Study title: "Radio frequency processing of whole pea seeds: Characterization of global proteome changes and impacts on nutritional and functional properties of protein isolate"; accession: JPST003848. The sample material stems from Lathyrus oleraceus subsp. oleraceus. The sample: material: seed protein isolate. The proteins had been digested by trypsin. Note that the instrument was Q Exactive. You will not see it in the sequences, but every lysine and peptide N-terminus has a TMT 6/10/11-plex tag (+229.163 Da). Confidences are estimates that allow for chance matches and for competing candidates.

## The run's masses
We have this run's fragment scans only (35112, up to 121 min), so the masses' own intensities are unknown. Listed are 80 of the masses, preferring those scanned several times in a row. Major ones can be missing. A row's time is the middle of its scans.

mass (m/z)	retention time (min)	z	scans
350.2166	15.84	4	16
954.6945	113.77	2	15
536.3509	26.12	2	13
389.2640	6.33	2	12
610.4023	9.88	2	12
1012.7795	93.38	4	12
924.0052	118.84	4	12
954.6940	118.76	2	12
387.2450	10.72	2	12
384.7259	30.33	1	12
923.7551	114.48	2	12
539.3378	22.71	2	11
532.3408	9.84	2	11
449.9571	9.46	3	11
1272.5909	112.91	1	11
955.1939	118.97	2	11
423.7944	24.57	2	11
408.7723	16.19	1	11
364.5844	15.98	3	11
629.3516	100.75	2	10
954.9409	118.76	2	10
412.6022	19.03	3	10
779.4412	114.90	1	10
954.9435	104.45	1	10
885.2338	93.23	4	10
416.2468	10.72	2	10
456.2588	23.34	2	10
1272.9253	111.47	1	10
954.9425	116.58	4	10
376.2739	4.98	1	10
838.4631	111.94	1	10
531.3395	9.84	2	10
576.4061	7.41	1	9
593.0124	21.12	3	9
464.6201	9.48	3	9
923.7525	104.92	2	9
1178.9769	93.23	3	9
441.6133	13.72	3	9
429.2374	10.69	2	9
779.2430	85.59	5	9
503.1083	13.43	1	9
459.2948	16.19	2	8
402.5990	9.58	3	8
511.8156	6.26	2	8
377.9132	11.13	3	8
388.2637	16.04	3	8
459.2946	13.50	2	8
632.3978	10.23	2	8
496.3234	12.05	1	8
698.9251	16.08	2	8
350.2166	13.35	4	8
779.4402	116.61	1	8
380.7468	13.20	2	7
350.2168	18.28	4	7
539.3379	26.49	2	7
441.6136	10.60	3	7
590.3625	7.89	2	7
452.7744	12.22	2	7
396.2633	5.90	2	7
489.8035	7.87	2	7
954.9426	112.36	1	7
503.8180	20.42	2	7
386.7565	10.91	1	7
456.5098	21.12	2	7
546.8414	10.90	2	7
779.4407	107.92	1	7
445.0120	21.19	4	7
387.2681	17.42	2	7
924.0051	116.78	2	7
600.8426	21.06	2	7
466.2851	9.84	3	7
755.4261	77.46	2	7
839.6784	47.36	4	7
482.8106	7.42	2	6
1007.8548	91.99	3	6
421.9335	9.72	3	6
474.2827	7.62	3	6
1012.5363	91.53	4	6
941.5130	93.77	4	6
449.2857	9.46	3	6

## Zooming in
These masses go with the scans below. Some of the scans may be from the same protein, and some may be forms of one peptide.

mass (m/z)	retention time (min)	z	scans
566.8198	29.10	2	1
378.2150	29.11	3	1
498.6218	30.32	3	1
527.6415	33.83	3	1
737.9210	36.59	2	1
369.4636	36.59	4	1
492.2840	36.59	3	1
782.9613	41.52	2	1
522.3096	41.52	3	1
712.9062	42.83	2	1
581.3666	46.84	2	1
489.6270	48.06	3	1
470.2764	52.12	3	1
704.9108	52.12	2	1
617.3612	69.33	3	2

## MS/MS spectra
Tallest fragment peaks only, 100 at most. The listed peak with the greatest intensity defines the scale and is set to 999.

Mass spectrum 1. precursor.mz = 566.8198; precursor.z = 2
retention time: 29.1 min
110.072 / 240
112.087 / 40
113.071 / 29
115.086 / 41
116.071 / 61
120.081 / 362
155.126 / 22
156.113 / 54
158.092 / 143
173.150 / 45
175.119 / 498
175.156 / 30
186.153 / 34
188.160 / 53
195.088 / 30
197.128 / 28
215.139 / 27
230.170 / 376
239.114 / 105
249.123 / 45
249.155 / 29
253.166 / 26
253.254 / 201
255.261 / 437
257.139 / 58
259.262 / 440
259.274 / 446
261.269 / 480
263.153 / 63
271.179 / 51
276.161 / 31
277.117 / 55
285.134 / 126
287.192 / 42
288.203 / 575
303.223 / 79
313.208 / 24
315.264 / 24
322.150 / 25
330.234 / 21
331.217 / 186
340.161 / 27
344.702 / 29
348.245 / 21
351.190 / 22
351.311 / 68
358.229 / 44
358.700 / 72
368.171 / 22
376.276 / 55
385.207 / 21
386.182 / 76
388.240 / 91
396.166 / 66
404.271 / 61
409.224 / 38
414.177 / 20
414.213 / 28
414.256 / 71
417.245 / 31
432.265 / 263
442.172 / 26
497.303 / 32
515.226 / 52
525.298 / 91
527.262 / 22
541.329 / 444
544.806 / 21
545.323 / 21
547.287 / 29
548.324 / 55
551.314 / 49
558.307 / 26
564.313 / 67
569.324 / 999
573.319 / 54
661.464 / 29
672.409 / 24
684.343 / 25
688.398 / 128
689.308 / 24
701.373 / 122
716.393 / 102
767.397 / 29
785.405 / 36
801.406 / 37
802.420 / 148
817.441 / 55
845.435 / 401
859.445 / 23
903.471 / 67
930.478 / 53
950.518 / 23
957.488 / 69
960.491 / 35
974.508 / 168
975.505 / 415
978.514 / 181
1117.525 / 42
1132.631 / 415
Fragment matches:
175.119  y_1+
288.203  y_2+
417.245  y_3+
564.313  y_4+
701.373  y_5+
351.190  y_5++
802.420  y_6+
331.217  b_1+
432.265  b_2+
569.324  b_3+
716.393  b_4+
358.700  b_4++
845.435  b_5+
158.092  y_1-NH3+
271.179  y_2-NH3+
547.287  y_4-NH3+
684.343  y_5-NH3+
414.256  b_2-H2O+
551.314  b_3-H2O+
414.213  b_5-H2O++
303.223  a_1+
404.271  a_2+
541.329  a_3+
688.398  a_4+
817.441  a_5+
558.307  precursor-NH3++
1132.631  precursor+
239.114  internal TH
249.123  internal FE-CO
257.139  internal HF-CO
277.117  internal FE
285.134  internal HF
368.171  internal THF-H2O
386.182  internal THF
396.166  internal HFE-H2O
414.177  internal HFE
515.226  internal THFE
527.262  internal HFEL
110.072  H immonium
112.087  R-NH3 immonium
120.081  F immonium
230.170  cleaved tag
Potential peptides:
1. TTHFELR (high)

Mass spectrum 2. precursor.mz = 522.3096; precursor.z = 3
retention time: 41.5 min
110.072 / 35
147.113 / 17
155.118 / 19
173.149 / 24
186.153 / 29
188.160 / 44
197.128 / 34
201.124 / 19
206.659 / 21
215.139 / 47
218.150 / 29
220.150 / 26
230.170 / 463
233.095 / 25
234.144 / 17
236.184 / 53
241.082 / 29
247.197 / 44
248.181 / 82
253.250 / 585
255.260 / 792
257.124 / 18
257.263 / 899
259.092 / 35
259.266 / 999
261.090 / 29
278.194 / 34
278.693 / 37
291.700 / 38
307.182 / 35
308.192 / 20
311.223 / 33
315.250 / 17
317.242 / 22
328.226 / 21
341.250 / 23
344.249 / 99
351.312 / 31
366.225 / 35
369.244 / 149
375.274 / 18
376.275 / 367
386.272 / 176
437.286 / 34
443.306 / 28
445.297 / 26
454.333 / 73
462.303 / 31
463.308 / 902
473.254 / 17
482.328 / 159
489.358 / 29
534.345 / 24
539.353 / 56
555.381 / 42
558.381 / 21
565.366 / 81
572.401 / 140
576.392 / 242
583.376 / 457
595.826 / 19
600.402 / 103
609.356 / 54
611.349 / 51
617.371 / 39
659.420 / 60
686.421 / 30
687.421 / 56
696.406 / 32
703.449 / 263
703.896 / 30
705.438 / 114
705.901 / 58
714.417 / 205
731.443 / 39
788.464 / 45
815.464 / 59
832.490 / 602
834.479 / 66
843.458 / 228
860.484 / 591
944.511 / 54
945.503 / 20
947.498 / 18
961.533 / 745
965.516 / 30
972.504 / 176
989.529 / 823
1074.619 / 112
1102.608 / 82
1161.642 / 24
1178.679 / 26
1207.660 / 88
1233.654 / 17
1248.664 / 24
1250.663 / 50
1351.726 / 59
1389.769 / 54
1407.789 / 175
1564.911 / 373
Fragment matches:
376.275  y_1+
463.308  y_2+
576.392  y_3+
705.438  y_4+
834.479  y_5+
965.516  y_6+
386.272  b_1+
600.402  b_3+
731.443  b_4+
366.225  b_4++
860.484  b_5+
989.529  b_6+
1102.608  b_7+
445.297  y_2-H2O+
558.381  y_3-H2O+
687.421  y_4-H2O+
947.498  y_6-H2O+
1161.642  y_8-H2O+
482.328  b_2-NH3+
583.376  b_3-NH3+
291.700  b_3-H2O++
714.417  b_4-NH3+
843.458  b_5-NH3+
972.504  b_6-NH3+
703.449  a_4+
832.490  a_5+
961.533  a_6+
1074.619  a_7+
1564.911  precursor+
230.170  cleaved tag
Potential peptides:
1. RLTMEEISK (high)

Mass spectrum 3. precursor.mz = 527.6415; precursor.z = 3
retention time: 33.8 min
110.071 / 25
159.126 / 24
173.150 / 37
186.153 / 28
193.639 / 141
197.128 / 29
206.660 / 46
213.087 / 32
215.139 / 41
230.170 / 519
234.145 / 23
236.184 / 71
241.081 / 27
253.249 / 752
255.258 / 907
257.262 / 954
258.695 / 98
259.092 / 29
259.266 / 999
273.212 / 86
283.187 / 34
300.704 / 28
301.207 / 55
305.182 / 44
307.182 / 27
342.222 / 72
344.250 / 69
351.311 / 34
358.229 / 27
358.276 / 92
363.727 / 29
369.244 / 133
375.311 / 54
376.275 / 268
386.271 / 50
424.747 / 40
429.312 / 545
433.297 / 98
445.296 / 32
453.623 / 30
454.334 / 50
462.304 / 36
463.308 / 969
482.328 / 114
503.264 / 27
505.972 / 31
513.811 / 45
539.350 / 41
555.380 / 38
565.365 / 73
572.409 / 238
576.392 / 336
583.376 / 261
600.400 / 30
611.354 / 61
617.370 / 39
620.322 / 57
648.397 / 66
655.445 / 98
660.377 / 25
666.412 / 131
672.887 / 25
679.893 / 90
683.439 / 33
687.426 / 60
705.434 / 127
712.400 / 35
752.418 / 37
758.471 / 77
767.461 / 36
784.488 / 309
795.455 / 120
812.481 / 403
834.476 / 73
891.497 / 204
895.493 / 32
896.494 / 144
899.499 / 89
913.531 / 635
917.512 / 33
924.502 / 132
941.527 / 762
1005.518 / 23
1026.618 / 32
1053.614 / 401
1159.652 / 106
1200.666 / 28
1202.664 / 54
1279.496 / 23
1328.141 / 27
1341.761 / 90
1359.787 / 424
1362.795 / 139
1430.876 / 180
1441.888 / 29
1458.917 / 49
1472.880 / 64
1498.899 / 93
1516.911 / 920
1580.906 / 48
Compared with scan 2, this peptide measures about 16.00 Da heavier. Shared peaks include scan 2's b_1+, b_3+, y_1+, y_2+, y_3+, y_4+ and y_5+. Moved by the same mass: scan 2's b_6+ to 1005.518.
Fragment matches:
376.275  y_1+
463.308  y_2+
576.392  y_3+
705.434  y_4+
834.476  y_5+
386.271  b_1+
193.639  b_1++
600.400  b_3+
300.704  b_3++
1005.518  b_6+
503.264  b_6++
445.296  y_2-H2O+
687.426  y_4-H2O+
917.512  y_6-CH4SO+
482.328  b_2-NH3+
583.376  b_3-NH3+
683.439  b_4-CH4SO+
812.481  b_5-CH4SO+
941.527  b_6-CH4SO+
358.276  a_1+
572.409  a_3+
1580.906  precursor+
230.170  cleaved tag
Potential peptides:
1. RLTM(ox)EEISK (high)

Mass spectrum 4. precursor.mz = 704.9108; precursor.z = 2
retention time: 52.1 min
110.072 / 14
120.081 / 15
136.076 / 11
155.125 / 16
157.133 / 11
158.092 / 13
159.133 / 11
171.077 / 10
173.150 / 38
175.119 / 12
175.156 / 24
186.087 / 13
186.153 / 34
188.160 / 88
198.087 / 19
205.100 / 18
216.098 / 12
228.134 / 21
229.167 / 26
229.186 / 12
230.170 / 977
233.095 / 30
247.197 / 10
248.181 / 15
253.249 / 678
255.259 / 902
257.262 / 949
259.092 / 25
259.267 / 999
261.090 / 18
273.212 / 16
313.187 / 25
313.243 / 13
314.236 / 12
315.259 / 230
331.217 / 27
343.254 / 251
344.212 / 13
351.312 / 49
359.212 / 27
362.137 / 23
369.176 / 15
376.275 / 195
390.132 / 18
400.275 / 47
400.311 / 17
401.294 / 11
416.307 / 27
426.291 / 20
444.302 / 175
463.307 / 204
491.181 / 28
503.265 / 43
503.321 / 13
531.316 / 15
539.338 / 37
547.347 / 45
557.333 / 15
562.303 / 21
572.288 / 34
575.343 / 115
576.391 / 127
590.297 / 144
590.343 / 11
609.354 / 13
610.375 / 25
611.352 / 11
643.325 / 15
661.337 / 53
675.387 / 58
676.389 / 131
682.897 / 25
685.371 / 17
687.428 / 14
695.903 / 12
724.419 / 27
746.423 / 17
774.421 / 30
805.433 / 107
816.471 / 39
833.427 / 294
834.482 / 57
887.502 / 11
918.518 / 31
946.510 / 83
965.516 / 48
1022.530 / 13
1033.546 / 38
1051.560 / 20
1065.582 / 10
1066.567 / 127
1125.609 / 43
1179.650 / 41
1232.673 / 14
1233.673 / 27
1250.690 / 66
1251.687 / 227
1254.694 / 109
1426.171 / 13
Relative to scan 2, the neutral mass is about 156.10 Da lighter. Recurring here: that scan's y_1+, y_2+, y_3+, y_5+ and y_6+. Moved by the same mass: that scan's b_3+ to 444.302 (b_2+ here), b_4+ to 575.343 (b_3+ here), b_6+ to 833.427 (b_5+ here), b_7+ to 946.510 (b_6+ here).
Fragment matches:
376.275  y_1+
463.307  y_2+
576.391  y_3+
834.482  y_5+
965.516  y_6+
1066.567  y_7+
343.254  b_1+
444.302  b_2+
575.343  b_3+
833.427  b_5+
946.510  b_6+
1033.546  b_7+
687.428  y_4-H2O+
344.212  y_4-H2O++
816.471  y_5-H2O+
426.291  b_2-H2O+
557.333  b_3-H2O+
315.259  a_1+
416.307  a_2+
547.347  a_3+
805.433  a_5+
918.518  a_6+
695.903  precursor-H2O++
362.137  internal TME
390.132  internal MEE
491.181  internal TMEE
230.170  cleaved tag
Potential peptides:
1. LTMEEISK (high)

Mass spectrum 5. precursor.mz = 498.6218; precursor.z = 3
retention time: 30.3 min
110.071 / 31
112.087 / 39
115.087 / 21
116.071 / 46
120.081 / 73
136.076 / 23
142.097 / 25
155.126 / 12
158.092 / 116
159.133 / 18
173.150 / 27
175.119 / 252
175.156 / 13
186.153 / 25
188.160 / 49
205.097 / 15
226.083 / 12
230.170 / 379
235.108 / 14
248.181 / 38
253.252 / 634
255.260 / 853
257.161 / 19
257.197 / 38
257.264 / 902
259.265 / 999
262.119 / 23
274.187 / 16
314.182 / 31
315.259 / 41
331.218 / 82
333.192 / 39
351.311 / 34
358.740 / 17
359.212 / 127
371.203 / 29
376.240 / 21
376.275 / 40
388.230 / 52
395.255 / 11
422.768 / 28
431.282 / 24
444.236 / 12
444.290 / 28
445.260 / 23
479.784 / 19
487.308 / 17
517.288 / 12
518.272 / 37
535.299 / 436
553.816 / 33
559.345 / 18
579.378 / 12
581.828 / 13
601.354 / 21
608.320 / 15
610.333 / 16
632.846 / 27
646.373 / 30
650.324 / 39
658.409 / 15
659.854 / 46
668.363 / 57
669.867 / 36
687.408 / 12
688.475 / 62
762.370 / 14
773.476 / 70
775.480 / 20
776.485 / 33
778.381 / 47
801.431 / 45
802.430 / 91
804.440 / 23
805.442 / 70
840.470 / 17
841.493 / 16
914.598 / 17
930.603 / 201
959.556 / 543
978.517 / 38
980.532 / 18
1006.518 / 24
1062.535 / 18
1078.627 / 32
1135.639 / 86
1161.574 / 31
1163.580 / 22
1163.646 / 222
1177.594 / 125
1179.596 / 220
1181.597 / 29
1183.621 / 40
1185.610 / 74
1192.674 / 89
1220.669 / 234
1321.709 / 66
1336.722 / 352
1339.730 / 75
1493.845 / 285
Fragment matches:
175.119  y_1+
274.187  y_2+
388.230  y_4+
535.299  y_5+
650.324  y_6+
778.381  y_7+
1135.639  y_8+
359.212  b_1+
358.740  b_2++
422.768  b_3++
959.556  b_4+
553.816  b_5++
1163.646  b_6+
1220.669  b_7+
158.092  y_1-NH3+
257.161  y_2-NH3+
314.182  y_3-NH3+
371.203  y_4-NH3+
518.272  y_5-NH3+
331.218  a_1+
688.475  a_2+
1192.674  a_7+
1493.845  precursor+
262.119  internal FGG
601.354  internal KQD
112.087  R-NH3 immonium
120.081  F immonium
230.170  cleaved tag
Potential peptides:
1. EKQDFGGVR (high)

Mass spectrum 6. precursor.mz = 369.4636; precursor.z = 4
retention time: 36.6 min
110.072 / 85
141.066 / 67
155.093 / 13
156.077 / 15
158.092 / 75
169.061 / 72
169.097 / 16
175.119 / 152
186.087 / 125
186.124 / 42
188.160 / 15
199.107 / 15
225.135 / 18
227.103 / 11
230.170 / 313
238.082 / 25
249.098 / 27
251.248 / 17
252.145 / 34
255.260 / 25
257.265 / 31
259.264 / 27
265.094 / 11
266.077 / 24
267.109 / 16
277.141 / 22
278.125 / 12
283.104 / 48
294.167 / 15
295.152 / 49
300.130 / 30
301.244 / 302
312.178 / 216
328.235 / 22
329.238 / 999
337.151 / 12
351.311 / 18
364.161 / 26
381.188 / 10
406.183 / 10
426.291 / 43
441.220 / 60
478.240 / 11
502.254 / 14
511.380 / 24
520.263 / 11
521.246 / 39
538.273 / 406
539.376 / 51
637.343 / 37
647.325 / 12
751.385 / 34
Fragment matches:
175.119  y_1+
312.178  y_2+
441.220  y_3+
538.273  y_4+
637.343  y_5+
751.385  y_6+
329.238  b_1+
426.291  b_2+
539.376  b_3+
158.092  y_1-NH3+
294.167  y_2-H2O+
295.152  y_2-NH3+
520.263  y_4-H2O+
521.246  y_4-NH3+
301.244  a_1+
511.380  a_3+
186.087  internal NA
199.107  internal PE-CO
227.103  internal PE
249.098  internal EH-H2O
267.109  internal EH
300.130  internal NAN
364.161  internal PEH
110.072  H immonium
230.170  cleaved tag
Potential peptides:
1. VPLNANVPEHR (high)

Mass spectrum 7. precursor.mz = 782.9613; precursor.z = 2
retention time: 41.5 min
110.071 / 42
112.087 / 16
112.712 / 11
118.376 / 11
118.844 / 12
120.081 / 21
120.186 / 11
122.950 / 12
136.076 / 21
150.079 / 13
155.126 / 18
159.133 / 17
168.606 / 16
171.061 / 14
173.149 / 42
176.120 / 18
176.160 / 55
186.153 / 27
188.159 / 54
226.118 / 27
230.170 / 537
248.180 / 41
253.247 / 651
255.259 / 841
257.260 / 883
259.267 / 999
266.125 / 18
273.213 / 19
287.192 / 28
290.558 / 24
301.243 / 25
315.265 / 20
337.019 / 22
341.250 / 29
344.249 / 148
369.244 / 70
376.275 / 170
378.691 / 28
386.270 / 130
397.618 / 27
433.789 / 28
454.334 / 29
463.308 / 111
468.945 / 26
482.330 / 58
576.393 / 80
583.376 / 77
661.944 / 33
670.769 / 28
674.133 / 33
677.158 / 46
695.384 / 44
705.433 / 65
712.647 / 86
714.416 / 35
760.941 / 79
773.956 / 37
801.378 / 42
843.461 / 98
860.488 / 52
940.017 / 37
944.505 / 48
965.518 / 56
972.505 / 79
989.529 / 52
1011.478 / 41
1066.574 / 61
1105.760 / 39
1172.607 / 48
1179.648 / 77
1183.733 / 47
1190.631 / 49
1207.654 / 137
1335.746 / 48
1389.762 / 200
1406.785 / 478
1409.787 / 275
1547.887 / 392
The same neutral mass as scan 2, in a different charge state and at about the same time. Shared peaks include that scan's b_1+, b_5+, b_6+, y_1+, y_2+, y_3+, y_4+ and y_6+.
Fragment matches:
376.275  y_1+
463.308  y_2+
576.393  y_3+
705.433  y_4+
965.518  y_6+
1066.574  y_7+
1179.648  y_8+
386.270  b_1+
860.488  b_5+
989.529  b_6+
482.330  b_2-NH3+
583.376  b_3-NH3+
714.416  b_4-NH3+
843.461  b_5-NH3+
972.505  b_6-NH3+
1172.607  b_8-NH3+
773.956  precursor-H2O++
112.087  R-NH3 immonium
230.170  cleaved tag
Potential peptides:
1. RLTMEEISK (high)

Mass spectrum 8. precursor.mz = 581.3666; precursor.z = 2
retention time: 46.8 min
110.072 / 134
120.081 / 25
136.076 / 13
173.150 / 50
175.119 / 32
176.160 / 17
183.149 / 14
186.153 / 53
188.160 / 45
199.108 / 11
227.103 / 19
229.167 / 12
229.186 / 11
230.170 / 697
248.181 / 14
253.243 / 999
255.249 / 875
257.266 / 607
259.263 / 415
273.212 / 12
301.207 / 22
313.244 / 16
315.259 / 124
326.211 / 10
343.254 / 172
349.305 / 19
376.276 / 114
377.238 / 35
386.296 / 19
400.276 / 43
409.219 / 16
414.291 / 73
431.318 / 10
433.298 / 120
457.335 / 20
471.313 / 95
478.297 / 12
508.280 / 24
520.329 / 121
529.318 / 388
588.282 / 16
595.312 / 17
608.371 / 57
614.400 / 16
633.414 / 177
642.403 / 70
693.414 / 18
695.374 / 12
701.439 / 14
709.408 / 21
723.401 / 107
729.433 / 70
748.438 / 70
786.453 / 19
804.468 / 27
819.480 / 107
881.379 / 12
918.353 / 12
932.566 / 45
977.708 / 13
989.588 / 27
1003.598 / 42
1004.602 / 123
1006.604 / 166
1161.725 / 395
Fragment matches:
376.276  y_1+
433.298  y_2+
520.329  y_3+
633.414  y_4+
748.438  y_5+
819.480  y_6+
343.254  b_1+
414.291  b_2+
529.318  b_3+
642.403  b_4+
729.433  b_5+
786.453  b_6+
315.259  a_1+
386.296  a_2+
701.439  a_5+
1161.725  precursor+
230.170  cleaved tag
Potential peptides:
1. LADLSGK (fairly high)
2. IADLSGK (very low)
The sequence fits with Ile and with Leu.

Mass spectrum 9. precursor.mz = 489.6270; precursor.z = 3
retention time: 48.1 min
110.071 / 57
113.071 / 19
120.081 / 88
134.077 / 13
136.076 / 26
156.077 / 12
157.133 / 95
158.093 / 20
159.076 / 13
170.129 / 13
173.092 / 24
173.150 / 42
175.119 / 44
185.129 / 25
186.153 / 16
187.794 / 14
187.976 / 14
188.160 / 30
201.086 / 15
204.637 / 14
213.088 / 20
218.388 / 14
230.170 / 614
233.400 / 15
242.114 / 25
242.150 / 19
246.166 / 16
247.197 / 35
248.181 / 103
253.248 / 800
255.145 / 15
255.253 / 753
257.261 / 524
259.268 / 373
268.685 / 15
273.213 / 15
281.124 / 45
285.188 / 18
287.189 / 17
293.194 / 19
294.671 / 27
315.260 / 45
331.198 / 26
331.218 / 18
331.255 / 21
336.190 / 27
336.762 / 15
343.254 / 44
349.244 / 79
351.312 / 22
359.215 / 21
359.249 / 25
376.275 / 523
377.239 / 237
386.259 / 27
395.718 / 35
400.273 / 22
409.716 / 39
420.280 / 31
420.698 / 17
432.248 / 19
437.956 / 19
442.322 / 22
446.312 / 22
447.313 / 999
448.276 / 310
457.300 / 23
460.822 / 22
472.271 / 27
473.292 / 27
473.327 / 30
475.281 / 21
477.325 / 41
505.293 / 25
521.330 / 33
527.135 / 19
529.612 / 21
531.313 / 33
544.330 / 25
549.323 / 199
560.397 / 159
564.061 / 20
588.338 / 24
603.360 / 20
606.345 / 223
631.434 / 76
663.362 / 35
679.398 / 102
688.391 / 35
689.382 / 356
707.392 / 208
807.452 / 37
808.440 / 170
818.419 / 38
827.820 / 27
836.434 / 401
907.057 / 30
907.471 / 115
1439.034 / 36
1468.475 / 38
Fragment matches:
376.275  y_1+
447.313  y_2+
560.397  y_3+
631.434  y_4+
377.239  b_1+
448.276  b_2+
549.323  b_3+
606.345  b_4+
707.392  b_5+
836.434  b_6+
907.471  b_7+
359.249  y_1-NH3+
531.313  b_3-H2O+
588.338  b_4-H2O+
689.382  b_5-H2O+
818.419  b_6-H2O+
349.244  a_1+
420.280  a_2+
521.330  a_3+
679.398  a_5+
808.440  a_6+
157.133  internal AI-CO
159.076  internal TG
173.092  internal AT
185.129  internal AI
201.086  internal EA
120.081  F immonium
230.170  cleaved tag
Potential peptides:
1. FATGTEAIAK (high)

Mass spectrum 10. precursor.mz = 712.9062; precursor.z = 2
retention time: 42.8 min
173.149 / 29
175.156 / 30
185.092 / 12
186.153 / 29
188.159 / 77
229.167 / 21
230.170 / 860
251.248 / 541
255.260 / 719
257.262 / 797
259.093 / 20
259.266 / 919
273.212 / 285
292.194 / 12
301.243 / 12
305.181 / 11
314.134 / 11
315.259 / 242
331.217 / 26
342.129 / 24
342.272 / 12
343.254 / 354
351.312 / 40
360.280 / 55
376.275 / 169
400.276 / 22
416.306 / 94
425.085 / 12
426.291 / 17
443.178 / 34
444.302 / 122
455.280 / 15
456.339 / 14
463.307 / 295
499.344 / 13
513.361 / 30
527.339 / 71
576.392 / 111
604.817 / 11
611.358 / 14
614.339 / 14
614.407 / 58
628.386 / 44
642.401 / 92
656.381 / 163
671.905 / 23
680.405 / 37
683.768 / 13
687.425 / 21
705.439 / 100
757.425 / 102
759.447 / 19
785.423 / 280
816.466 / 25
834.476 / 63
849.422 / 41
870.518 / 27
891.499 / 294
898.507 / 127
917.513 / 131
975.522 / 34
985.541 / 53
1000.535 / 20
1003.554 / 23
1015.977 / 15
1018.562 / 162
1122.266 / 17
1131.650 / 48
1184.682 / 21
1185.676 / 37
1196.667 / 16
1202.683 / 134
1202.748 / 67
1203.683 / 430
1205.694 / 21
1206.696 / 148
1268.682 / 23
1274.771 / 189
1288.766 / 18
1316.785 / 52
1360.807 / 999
Relative to scan 4, this peptide measures about 15.99 Da heavier. Recurring here: that scan's b_1+, b_2+, y_1+, y_2+, y_3+ and y_5+. Shifted by that mass: that scan's b_5+ to 849.422.
Fragment matches:
376.275  y_1+
463.307  y_2+
576.392  y_3+
705.439  y_4+
834.476  y_5+
343.254  b_1+
444.302  b_2+
849.422  b_5+
687.425  y_4-H2O+
816.466  y_5-H2O+
917.513  y_6-CH4SO+
1018.562  y_7-CH4SO+
426.291  b_2-H2O+
527.339  b_3-CH4SO+
656.381  b_4-CH4SO+
785.423  b_5-CH4SO+
898.507  b_6-CH4SO+
985.541  b_7-CH4SO+
315.259  a_1+
416.306  a_2+
230.170  cleaved tag
Potential peptides:
1. LTM(ox)EEISK (high)

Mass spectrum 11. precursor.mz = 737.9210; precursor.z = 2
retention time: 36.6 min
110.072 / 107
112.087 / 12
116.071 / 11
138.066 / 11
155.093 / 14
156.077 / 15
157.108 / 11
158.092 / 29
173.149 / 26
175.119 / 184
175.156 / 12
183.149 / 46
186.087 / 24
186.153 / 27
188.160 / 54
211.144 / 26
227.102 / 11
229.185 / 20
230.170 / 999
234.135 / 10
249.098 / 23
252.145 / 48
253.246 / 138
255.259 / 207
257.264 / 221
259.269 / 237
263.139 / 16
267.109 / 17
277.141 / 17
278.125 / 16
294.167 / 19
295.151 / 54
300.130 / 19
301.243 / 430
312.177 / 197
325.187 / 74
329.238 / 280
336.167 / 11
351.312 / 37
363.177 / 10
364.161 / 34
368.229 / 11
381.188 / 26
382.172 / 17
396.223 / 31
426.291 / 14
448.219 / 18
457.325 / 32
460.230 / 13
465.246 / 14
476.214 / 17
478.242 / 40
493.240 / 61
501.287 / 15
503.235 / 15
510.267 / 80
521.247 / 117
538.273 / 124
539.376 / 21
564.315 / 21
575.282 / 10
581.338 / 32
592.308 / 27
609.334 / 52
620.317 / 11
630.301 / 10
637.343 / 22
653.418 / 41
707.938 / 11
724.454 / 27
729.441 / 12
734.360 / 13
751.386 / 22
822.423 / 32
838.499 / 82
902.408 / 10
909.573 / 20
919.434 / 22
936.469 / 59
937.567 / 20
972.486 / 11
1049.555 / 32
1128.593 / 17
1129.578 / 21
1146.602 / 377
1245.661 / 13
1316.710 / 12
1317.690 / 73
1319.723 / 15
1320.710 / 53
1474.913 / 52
Same neutral mass as scan 6, in a different charge state and at about the same time. Shared peaks include scan 6's b_1+, b_2+, b_3+, y_1+, y_2+, y_4+, y_5+ and y_6+.
Fragment matches:
175.119  y_1+
312.177  y_2+
538.273  y_4+
637.343  y_5+
751.386  y_6+
822.423  y_7+
936.469  y_8+
1049.555  y_9+
1146.602  y_10+
329.238  b_1+
426.291  b_2+
539.376  b_3+
653.418  b_4+
724.454  b_5+
838.499  b_6+
937.567  b_7+
157.108  y_1-H2O+
158.092  y_1-NH3+
294.167  y_2-H2O+
295.151  y_2-NH3+
521.247  y_4-NH3+
620.317  y_5-NH3+
734.360  y_6-NH3+
919.434  y_8-NH3+
1128.593  y_10-H2O+
1129.578  y_10-NH3+
301.243  a_1+
909.573  a_7+
183.149  internal PL-CO
186.087  internal NA
211.144  internal PL
227.102  internal PE
249.098  internal EH-H2O
267.109  internal EH
300.130  internal NAN
325.187  internal PLN
364.161  internal PEH
396.223  internal PLNA
510.267  internal PLNAN
609.334  internal PLNANV
110.072  H immonium
112.087  R-NH3 immonium
230.170  cleaved tag
Potential peptides:
1. VPLNANVPEHR (high)

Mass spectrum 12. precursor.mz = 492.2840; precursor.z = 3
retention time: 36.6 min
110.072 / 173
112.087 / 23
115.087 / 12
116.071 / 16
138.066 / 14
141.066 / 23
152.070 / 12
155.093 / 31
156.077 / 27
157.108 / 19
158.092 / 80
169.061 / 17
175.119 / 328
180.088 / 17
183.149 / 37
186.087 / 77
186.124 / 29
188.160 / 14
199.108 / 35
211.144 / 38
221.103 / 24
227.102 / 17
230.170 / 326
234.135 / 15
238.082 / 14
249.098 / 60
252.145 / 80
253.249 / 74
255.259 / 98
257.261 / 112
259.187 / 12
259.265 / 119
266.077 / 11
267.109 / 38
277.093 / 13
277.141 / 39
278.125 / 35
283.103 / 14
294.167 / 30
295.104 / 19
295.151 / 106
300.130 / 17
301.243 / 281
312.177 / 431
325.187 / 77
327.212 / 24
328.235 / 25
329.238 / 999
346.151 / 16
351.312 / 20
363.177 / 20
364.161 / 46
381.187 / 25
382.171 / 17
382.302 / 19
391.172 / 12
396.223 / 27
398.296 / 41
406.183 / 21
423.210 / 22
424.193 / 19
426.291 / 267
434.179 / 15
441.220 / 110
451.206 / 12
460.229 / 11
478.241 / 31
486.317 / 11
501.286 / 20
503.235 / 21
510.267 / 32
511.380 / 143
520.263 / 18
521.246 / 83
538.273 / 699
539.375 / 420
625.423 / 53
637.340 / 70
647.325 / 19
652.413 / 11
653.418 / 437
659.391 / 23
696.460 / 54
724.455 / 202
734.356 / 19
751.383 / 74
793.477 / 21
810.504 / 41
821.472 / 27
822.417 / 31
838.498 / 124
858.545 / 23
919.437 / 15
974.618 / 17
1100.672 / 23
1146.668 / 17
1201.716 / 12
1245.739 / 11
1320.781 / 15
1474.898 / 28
The same neutral mass as scan 11, at another charge and at about the same time. The peaks in common include scan 11's b_5+, b_6+, y_1+, y_2+, y_4+, y_5+, y_6+ and y_7+.
Fragment matches:
175.119  y_1+
312.177  y_2+
441.220  y_3+
538.273  y_4+
637.340  y_5+
751.383  y_6+
822.417  y_7+
329.238  b_1+
426.291  b_2+
539.375  b_3+
653.418  b_4+
724.455  b_5+
838.498  b_6+
157.108  y_1-H2O+
158.092  y_1-NH3+
294.167  y_2-H2O+
295.151  y_2-NH3+
423.210  y_3-H2O+
424.193  y_3-NH3+
520.263  y_4-H2O+
521.246  y_4-NH3+
734.356  y_6-NH3+
919.437  y_8-NH3+
821.472  b_6-NH3+
301.243  a_1+
398.296  a_2+
511.380  a_3+
625.423  a_4+
696.460  a_5+
810.504  a_6+
183.149  internal PL-CO
186.087  internal NA
199.108  internal PE-CO
211.144  internal PL
227.102  internal PE
249.098  internal EH-H2O
267.109  internal EH
300.130  internal NAN
325.187  internal PLN
346.151  internal PEH-H2O
364.161  internal PEH
396.223  internal PLNA
510.267  internal PLNAN
110.072  H immonium
112.087  R-NH3 immonium
230.170  cleaved tag
Potential peptides:
1. VPLNANVPEHR (high)

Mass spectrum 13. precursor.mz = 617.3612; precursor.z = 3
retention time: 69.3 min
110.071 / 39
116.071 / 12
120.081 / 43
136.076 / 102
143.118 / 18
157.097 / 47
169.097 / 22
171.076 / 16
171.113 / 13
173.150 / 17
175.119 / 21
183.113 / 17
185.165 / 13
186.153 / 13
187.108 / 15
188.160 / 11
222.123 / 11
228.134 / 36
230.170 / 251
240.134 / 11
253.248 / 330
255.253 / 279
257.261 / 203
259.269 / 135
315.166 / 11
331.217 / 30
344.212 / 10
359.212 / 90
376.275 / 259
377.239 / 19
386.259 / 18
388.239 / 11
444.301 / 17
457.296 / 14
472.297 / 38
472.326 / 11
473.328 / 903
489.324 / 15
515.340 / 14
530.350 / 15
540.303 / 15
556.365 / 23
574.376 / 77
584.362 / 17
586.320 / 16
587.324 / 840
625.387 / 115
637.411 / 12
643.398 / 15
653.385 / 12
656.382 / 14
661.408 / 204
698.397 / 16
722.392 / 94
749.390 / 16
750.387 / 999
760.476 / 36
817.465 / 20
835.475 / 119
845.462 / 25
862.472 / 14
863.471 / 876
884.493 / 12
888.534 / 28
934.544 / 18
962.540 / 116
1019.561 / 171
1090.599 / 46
Fragment matches:
376.275  y_1+
473.328  y_2+
574.376  y_3+
661.408  y_4+
760.476  y_5+
888.534  y_7+
359.212  b_1+
472.297  b_2+
587.324  b_3+
750.387  b_4+
863.471  b_5+
962.540  b_6+
1019.561  b_7+
1090.599  b_8+
556.365  y_3-H2O+
643.398  y_4-H2O+
845.462  b_5-H2O+
331.217  a_1+
444.301  a_2+
722.392  a_4+
835.475  a_5+
934.544  a_6+
143.118  internal AV-CO
157.097  internal VG
169.097  internal VS-H2O
171.113  internal AV
187.108  internal VS
228.134  internal VGA
315.166  internal GAVS
136.076  Y immonium
230.170  cleaved tag
Potential peptides:
1. ELDYLVGAVSTPK (high)

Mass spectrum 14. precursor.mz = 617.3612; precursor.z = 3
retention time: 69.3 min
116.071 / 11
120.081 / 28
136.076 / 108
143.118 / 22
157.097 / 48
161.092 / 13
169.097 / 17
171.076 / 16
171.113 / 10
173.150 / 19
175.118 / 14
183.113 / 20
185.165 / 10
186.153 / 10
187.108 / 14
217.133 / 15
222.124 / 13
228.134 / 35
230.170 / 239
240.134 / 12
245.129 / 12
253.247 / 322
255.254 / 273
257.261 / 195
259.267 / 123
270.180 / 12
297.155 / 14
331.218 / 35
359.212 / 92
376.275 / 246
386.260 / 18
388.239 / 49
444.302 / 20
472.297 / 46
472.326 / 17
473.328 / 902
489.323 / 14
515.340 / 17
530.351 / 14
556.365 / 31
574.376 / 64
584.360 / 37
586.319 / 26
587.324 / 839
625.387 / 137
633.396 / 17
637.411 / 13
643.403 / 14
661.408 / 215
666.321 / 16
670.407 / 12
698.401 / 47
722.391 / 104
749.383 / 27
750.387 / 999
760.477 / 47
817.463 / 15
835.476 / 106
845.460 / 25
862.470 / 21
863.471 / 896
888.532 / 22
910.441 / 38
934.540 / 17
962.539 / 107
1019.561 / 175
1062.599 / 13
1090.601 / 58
Same precursor as scan 13 and at about the same time. The peaks in common include scan 13's b_7+, b_8+, y_1+, y_2+, y_3+, y_4+, y_5+ and y_7+.
Fragment matches:
376.275  y_1+
473.328  y_2+
574.376  y_3+
661.408  y_4+
760.477  y_5+
888.532  y_7+
359.212  b_1+
472.297  b_2+
587.324  b_3+
750.387  b_4+
863.471  b_5+
962.539  b_6+
1019.561  b_7+
1090.601  b_8+
556.365  y_3-H2O+
643.403  y_4-H2O+
845.460  b_5-H2O+
331.218  a_1+
444.302  a_2+
722.391  a_4+
835.476  a_5+
934.540  a_6+
1062.599  a_8+
143.118  internal AV-CO
157.097  internal VG
169.097  internal VS-H2O
171.113  internal AV
187.108  internal VS
228.134  internal VGA
270.180  internal LVG
136.076  Y immonium
230.170  cleaved tag
Potential peptides:
1. ELDYLVGAVSTPK (high)

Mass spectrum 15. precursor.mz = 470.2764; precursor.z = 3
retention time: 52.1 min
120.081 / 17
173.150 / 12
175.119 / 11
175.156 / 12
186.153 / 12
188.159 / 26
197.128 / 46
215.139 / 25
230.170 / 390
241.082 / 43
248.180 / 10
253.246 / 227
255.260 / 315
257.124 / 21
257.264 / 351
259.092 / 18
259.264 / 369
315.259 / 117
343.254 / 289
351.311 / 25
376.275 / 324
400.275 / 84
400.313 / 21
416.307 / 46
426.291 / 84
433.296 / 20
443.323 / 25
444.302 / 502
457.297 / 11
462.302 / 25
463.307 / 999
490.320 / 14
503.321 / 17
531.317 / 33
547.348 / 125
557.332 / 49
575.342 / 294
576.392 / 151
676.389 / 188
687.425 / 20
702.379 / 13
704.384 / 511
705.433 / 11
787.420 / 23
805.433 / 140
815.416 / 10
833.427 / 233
Same neutral mass as scan 4, in a different charge state and at about the same time. Shared peaks include that scan's b_1+, b_2+, b_3+, b_5+, y_1+, y_2+ and y_3+.
Fragment matches:
376.275  y_1+
463.307  y_2+
576.392  y_3+
705.433  y_4+
343.254  b_1+
444.302  b_2+
575.342  b_3+
704.384  b_4+
833.427  b_5+
687.425  y_4-H2O+
426.291  b_2-H2O+
557.332  b_3-H2O+
815.416  b_5-H2O+
315.259  a_1+
416.307  a_2+
547.348  a_3+
676.389  a_4+
805.433  a_5+
241.082  internal EE-H2O
259.092  internal EE
230.170  cleaved tag
Potential peptides:
1. LTMEEISK (high)

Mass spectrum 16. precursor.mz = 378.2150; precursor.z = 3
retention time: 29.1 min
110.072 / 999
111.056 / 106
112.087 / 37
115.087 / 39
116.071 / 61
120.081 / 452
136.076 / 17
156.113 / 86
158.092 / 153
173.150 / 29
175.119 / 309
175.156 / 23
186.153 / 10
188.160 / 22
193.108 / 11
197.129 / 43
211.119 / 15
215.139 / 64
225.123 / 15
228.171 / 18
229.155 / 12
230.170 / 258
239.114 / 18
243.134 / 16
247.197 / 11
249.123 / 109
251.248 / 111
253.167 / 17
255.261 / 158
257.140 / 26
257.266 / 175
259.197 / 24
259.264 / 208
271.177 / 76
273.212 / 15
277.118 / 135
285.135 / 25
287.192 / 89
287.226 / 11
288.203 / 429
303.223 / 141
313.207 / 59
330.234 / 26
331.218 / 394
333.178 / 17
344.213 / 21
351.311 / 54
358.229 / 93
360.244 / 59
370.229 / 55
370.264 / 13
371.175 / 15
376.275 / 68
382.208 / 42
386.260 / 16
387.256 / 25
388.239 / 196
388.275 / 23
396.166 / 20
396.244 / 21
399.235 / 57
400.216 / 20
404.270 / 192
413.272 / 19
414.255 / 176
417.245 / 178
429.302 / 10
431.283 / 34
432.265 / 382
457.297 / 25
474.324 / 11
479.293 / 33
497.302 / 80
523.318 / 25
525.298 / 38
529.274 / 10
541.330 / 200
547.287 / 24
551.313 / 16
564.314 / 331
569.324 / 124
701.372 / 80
The same neutral mass as scan 1, at another charge and at about the same time. The peaks in common include scan 1's b_1+, b_2+, b_3+, y_1+, y_2+, y_3+, y_4+ and y_5+.
Fragment matches:
175.119  y_1+
288.203  y_2+
417.245  y_3+
564.314  y_4+
701.372  y_5+
331.218  b_1+
432.265  b_2+
569.324  b_3+
158.092  y_1-NH3+
271.177  y_2-NH3+
399.235  y_3-H2O+
400.216  y_3-NH3+
547.287  y_4-NH3+
414.255  b_2-H2O+
551.313  b_3-H2O+
303.223  a_1+
404.270  a_2+
541.330  a_3+
211.119  internal TH-CO
215.139  internal EL-CO
225.123  internal EL-H2O
239.114  internal TH
243.134  internal EL
249.123  internal FE-CO
257.140  internal HF-CO
277.118  internal FE
285.135  internal HF
110.072  H immonium
112.087  R-NH3 immonium
120.081  F immonium
230.170  cleaved tag
Potential peptides:
1. TTHFELR (high)

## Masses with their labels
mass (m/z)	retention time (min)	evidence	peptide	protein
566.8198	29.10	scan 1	TTHFELR	SBP65
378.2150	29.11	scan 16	TTHFELR	SBP65
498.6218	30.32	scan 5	EKQDFGGVR	a variant or close relative of SBP65
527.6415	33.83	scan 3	RLTM(ox)EEISK	SBP65
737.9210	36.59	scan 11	VPLNANVPEHR	a variant or close relative of SBP65
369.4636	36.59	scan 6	VPLNANVPEHR	a variant or close relative of SBP65
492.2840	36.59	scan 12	VPLNANVPEHR	a variant or close relative of SBP65
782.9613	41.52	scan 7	RLTMEEISK	SBP65
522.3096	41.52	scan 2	RLTMEEISK	SBP65
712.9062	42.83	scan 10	LTM(ox)EEISK	SBP65
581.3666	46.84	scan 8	LADLSGK	Phosphoglycerate kinase (A0A9D5B9J8)
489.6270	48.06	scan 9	FATGTEAIAK	Phosphoglycerate kinase (A0A9D5B9J8)
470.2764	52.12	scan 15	LTMEEISK	SBP65
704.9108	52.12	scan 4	LTMEEISK	SBP65
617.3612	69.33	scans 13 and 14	ELDYLVGAVSTPK	Phosphoglycerate kinase (A0A9D5B9J8)

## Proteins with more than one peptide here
- Scans 1, 2, 3, 4, 5, 6, 7, 10, 11, 12, 15 and 16: 5 peptides of Seed biotin-containing protein SBP65 (SBP65, Q41060) or of its close relatives.
- Scans 8, 9, 13 and 14: 3 peptides of Phosphoglycerate kinase (KIW84_010283, A0A9D5B9J8). These scans cover residues 253-265, 406-415 and 417-423 of its 480 residues.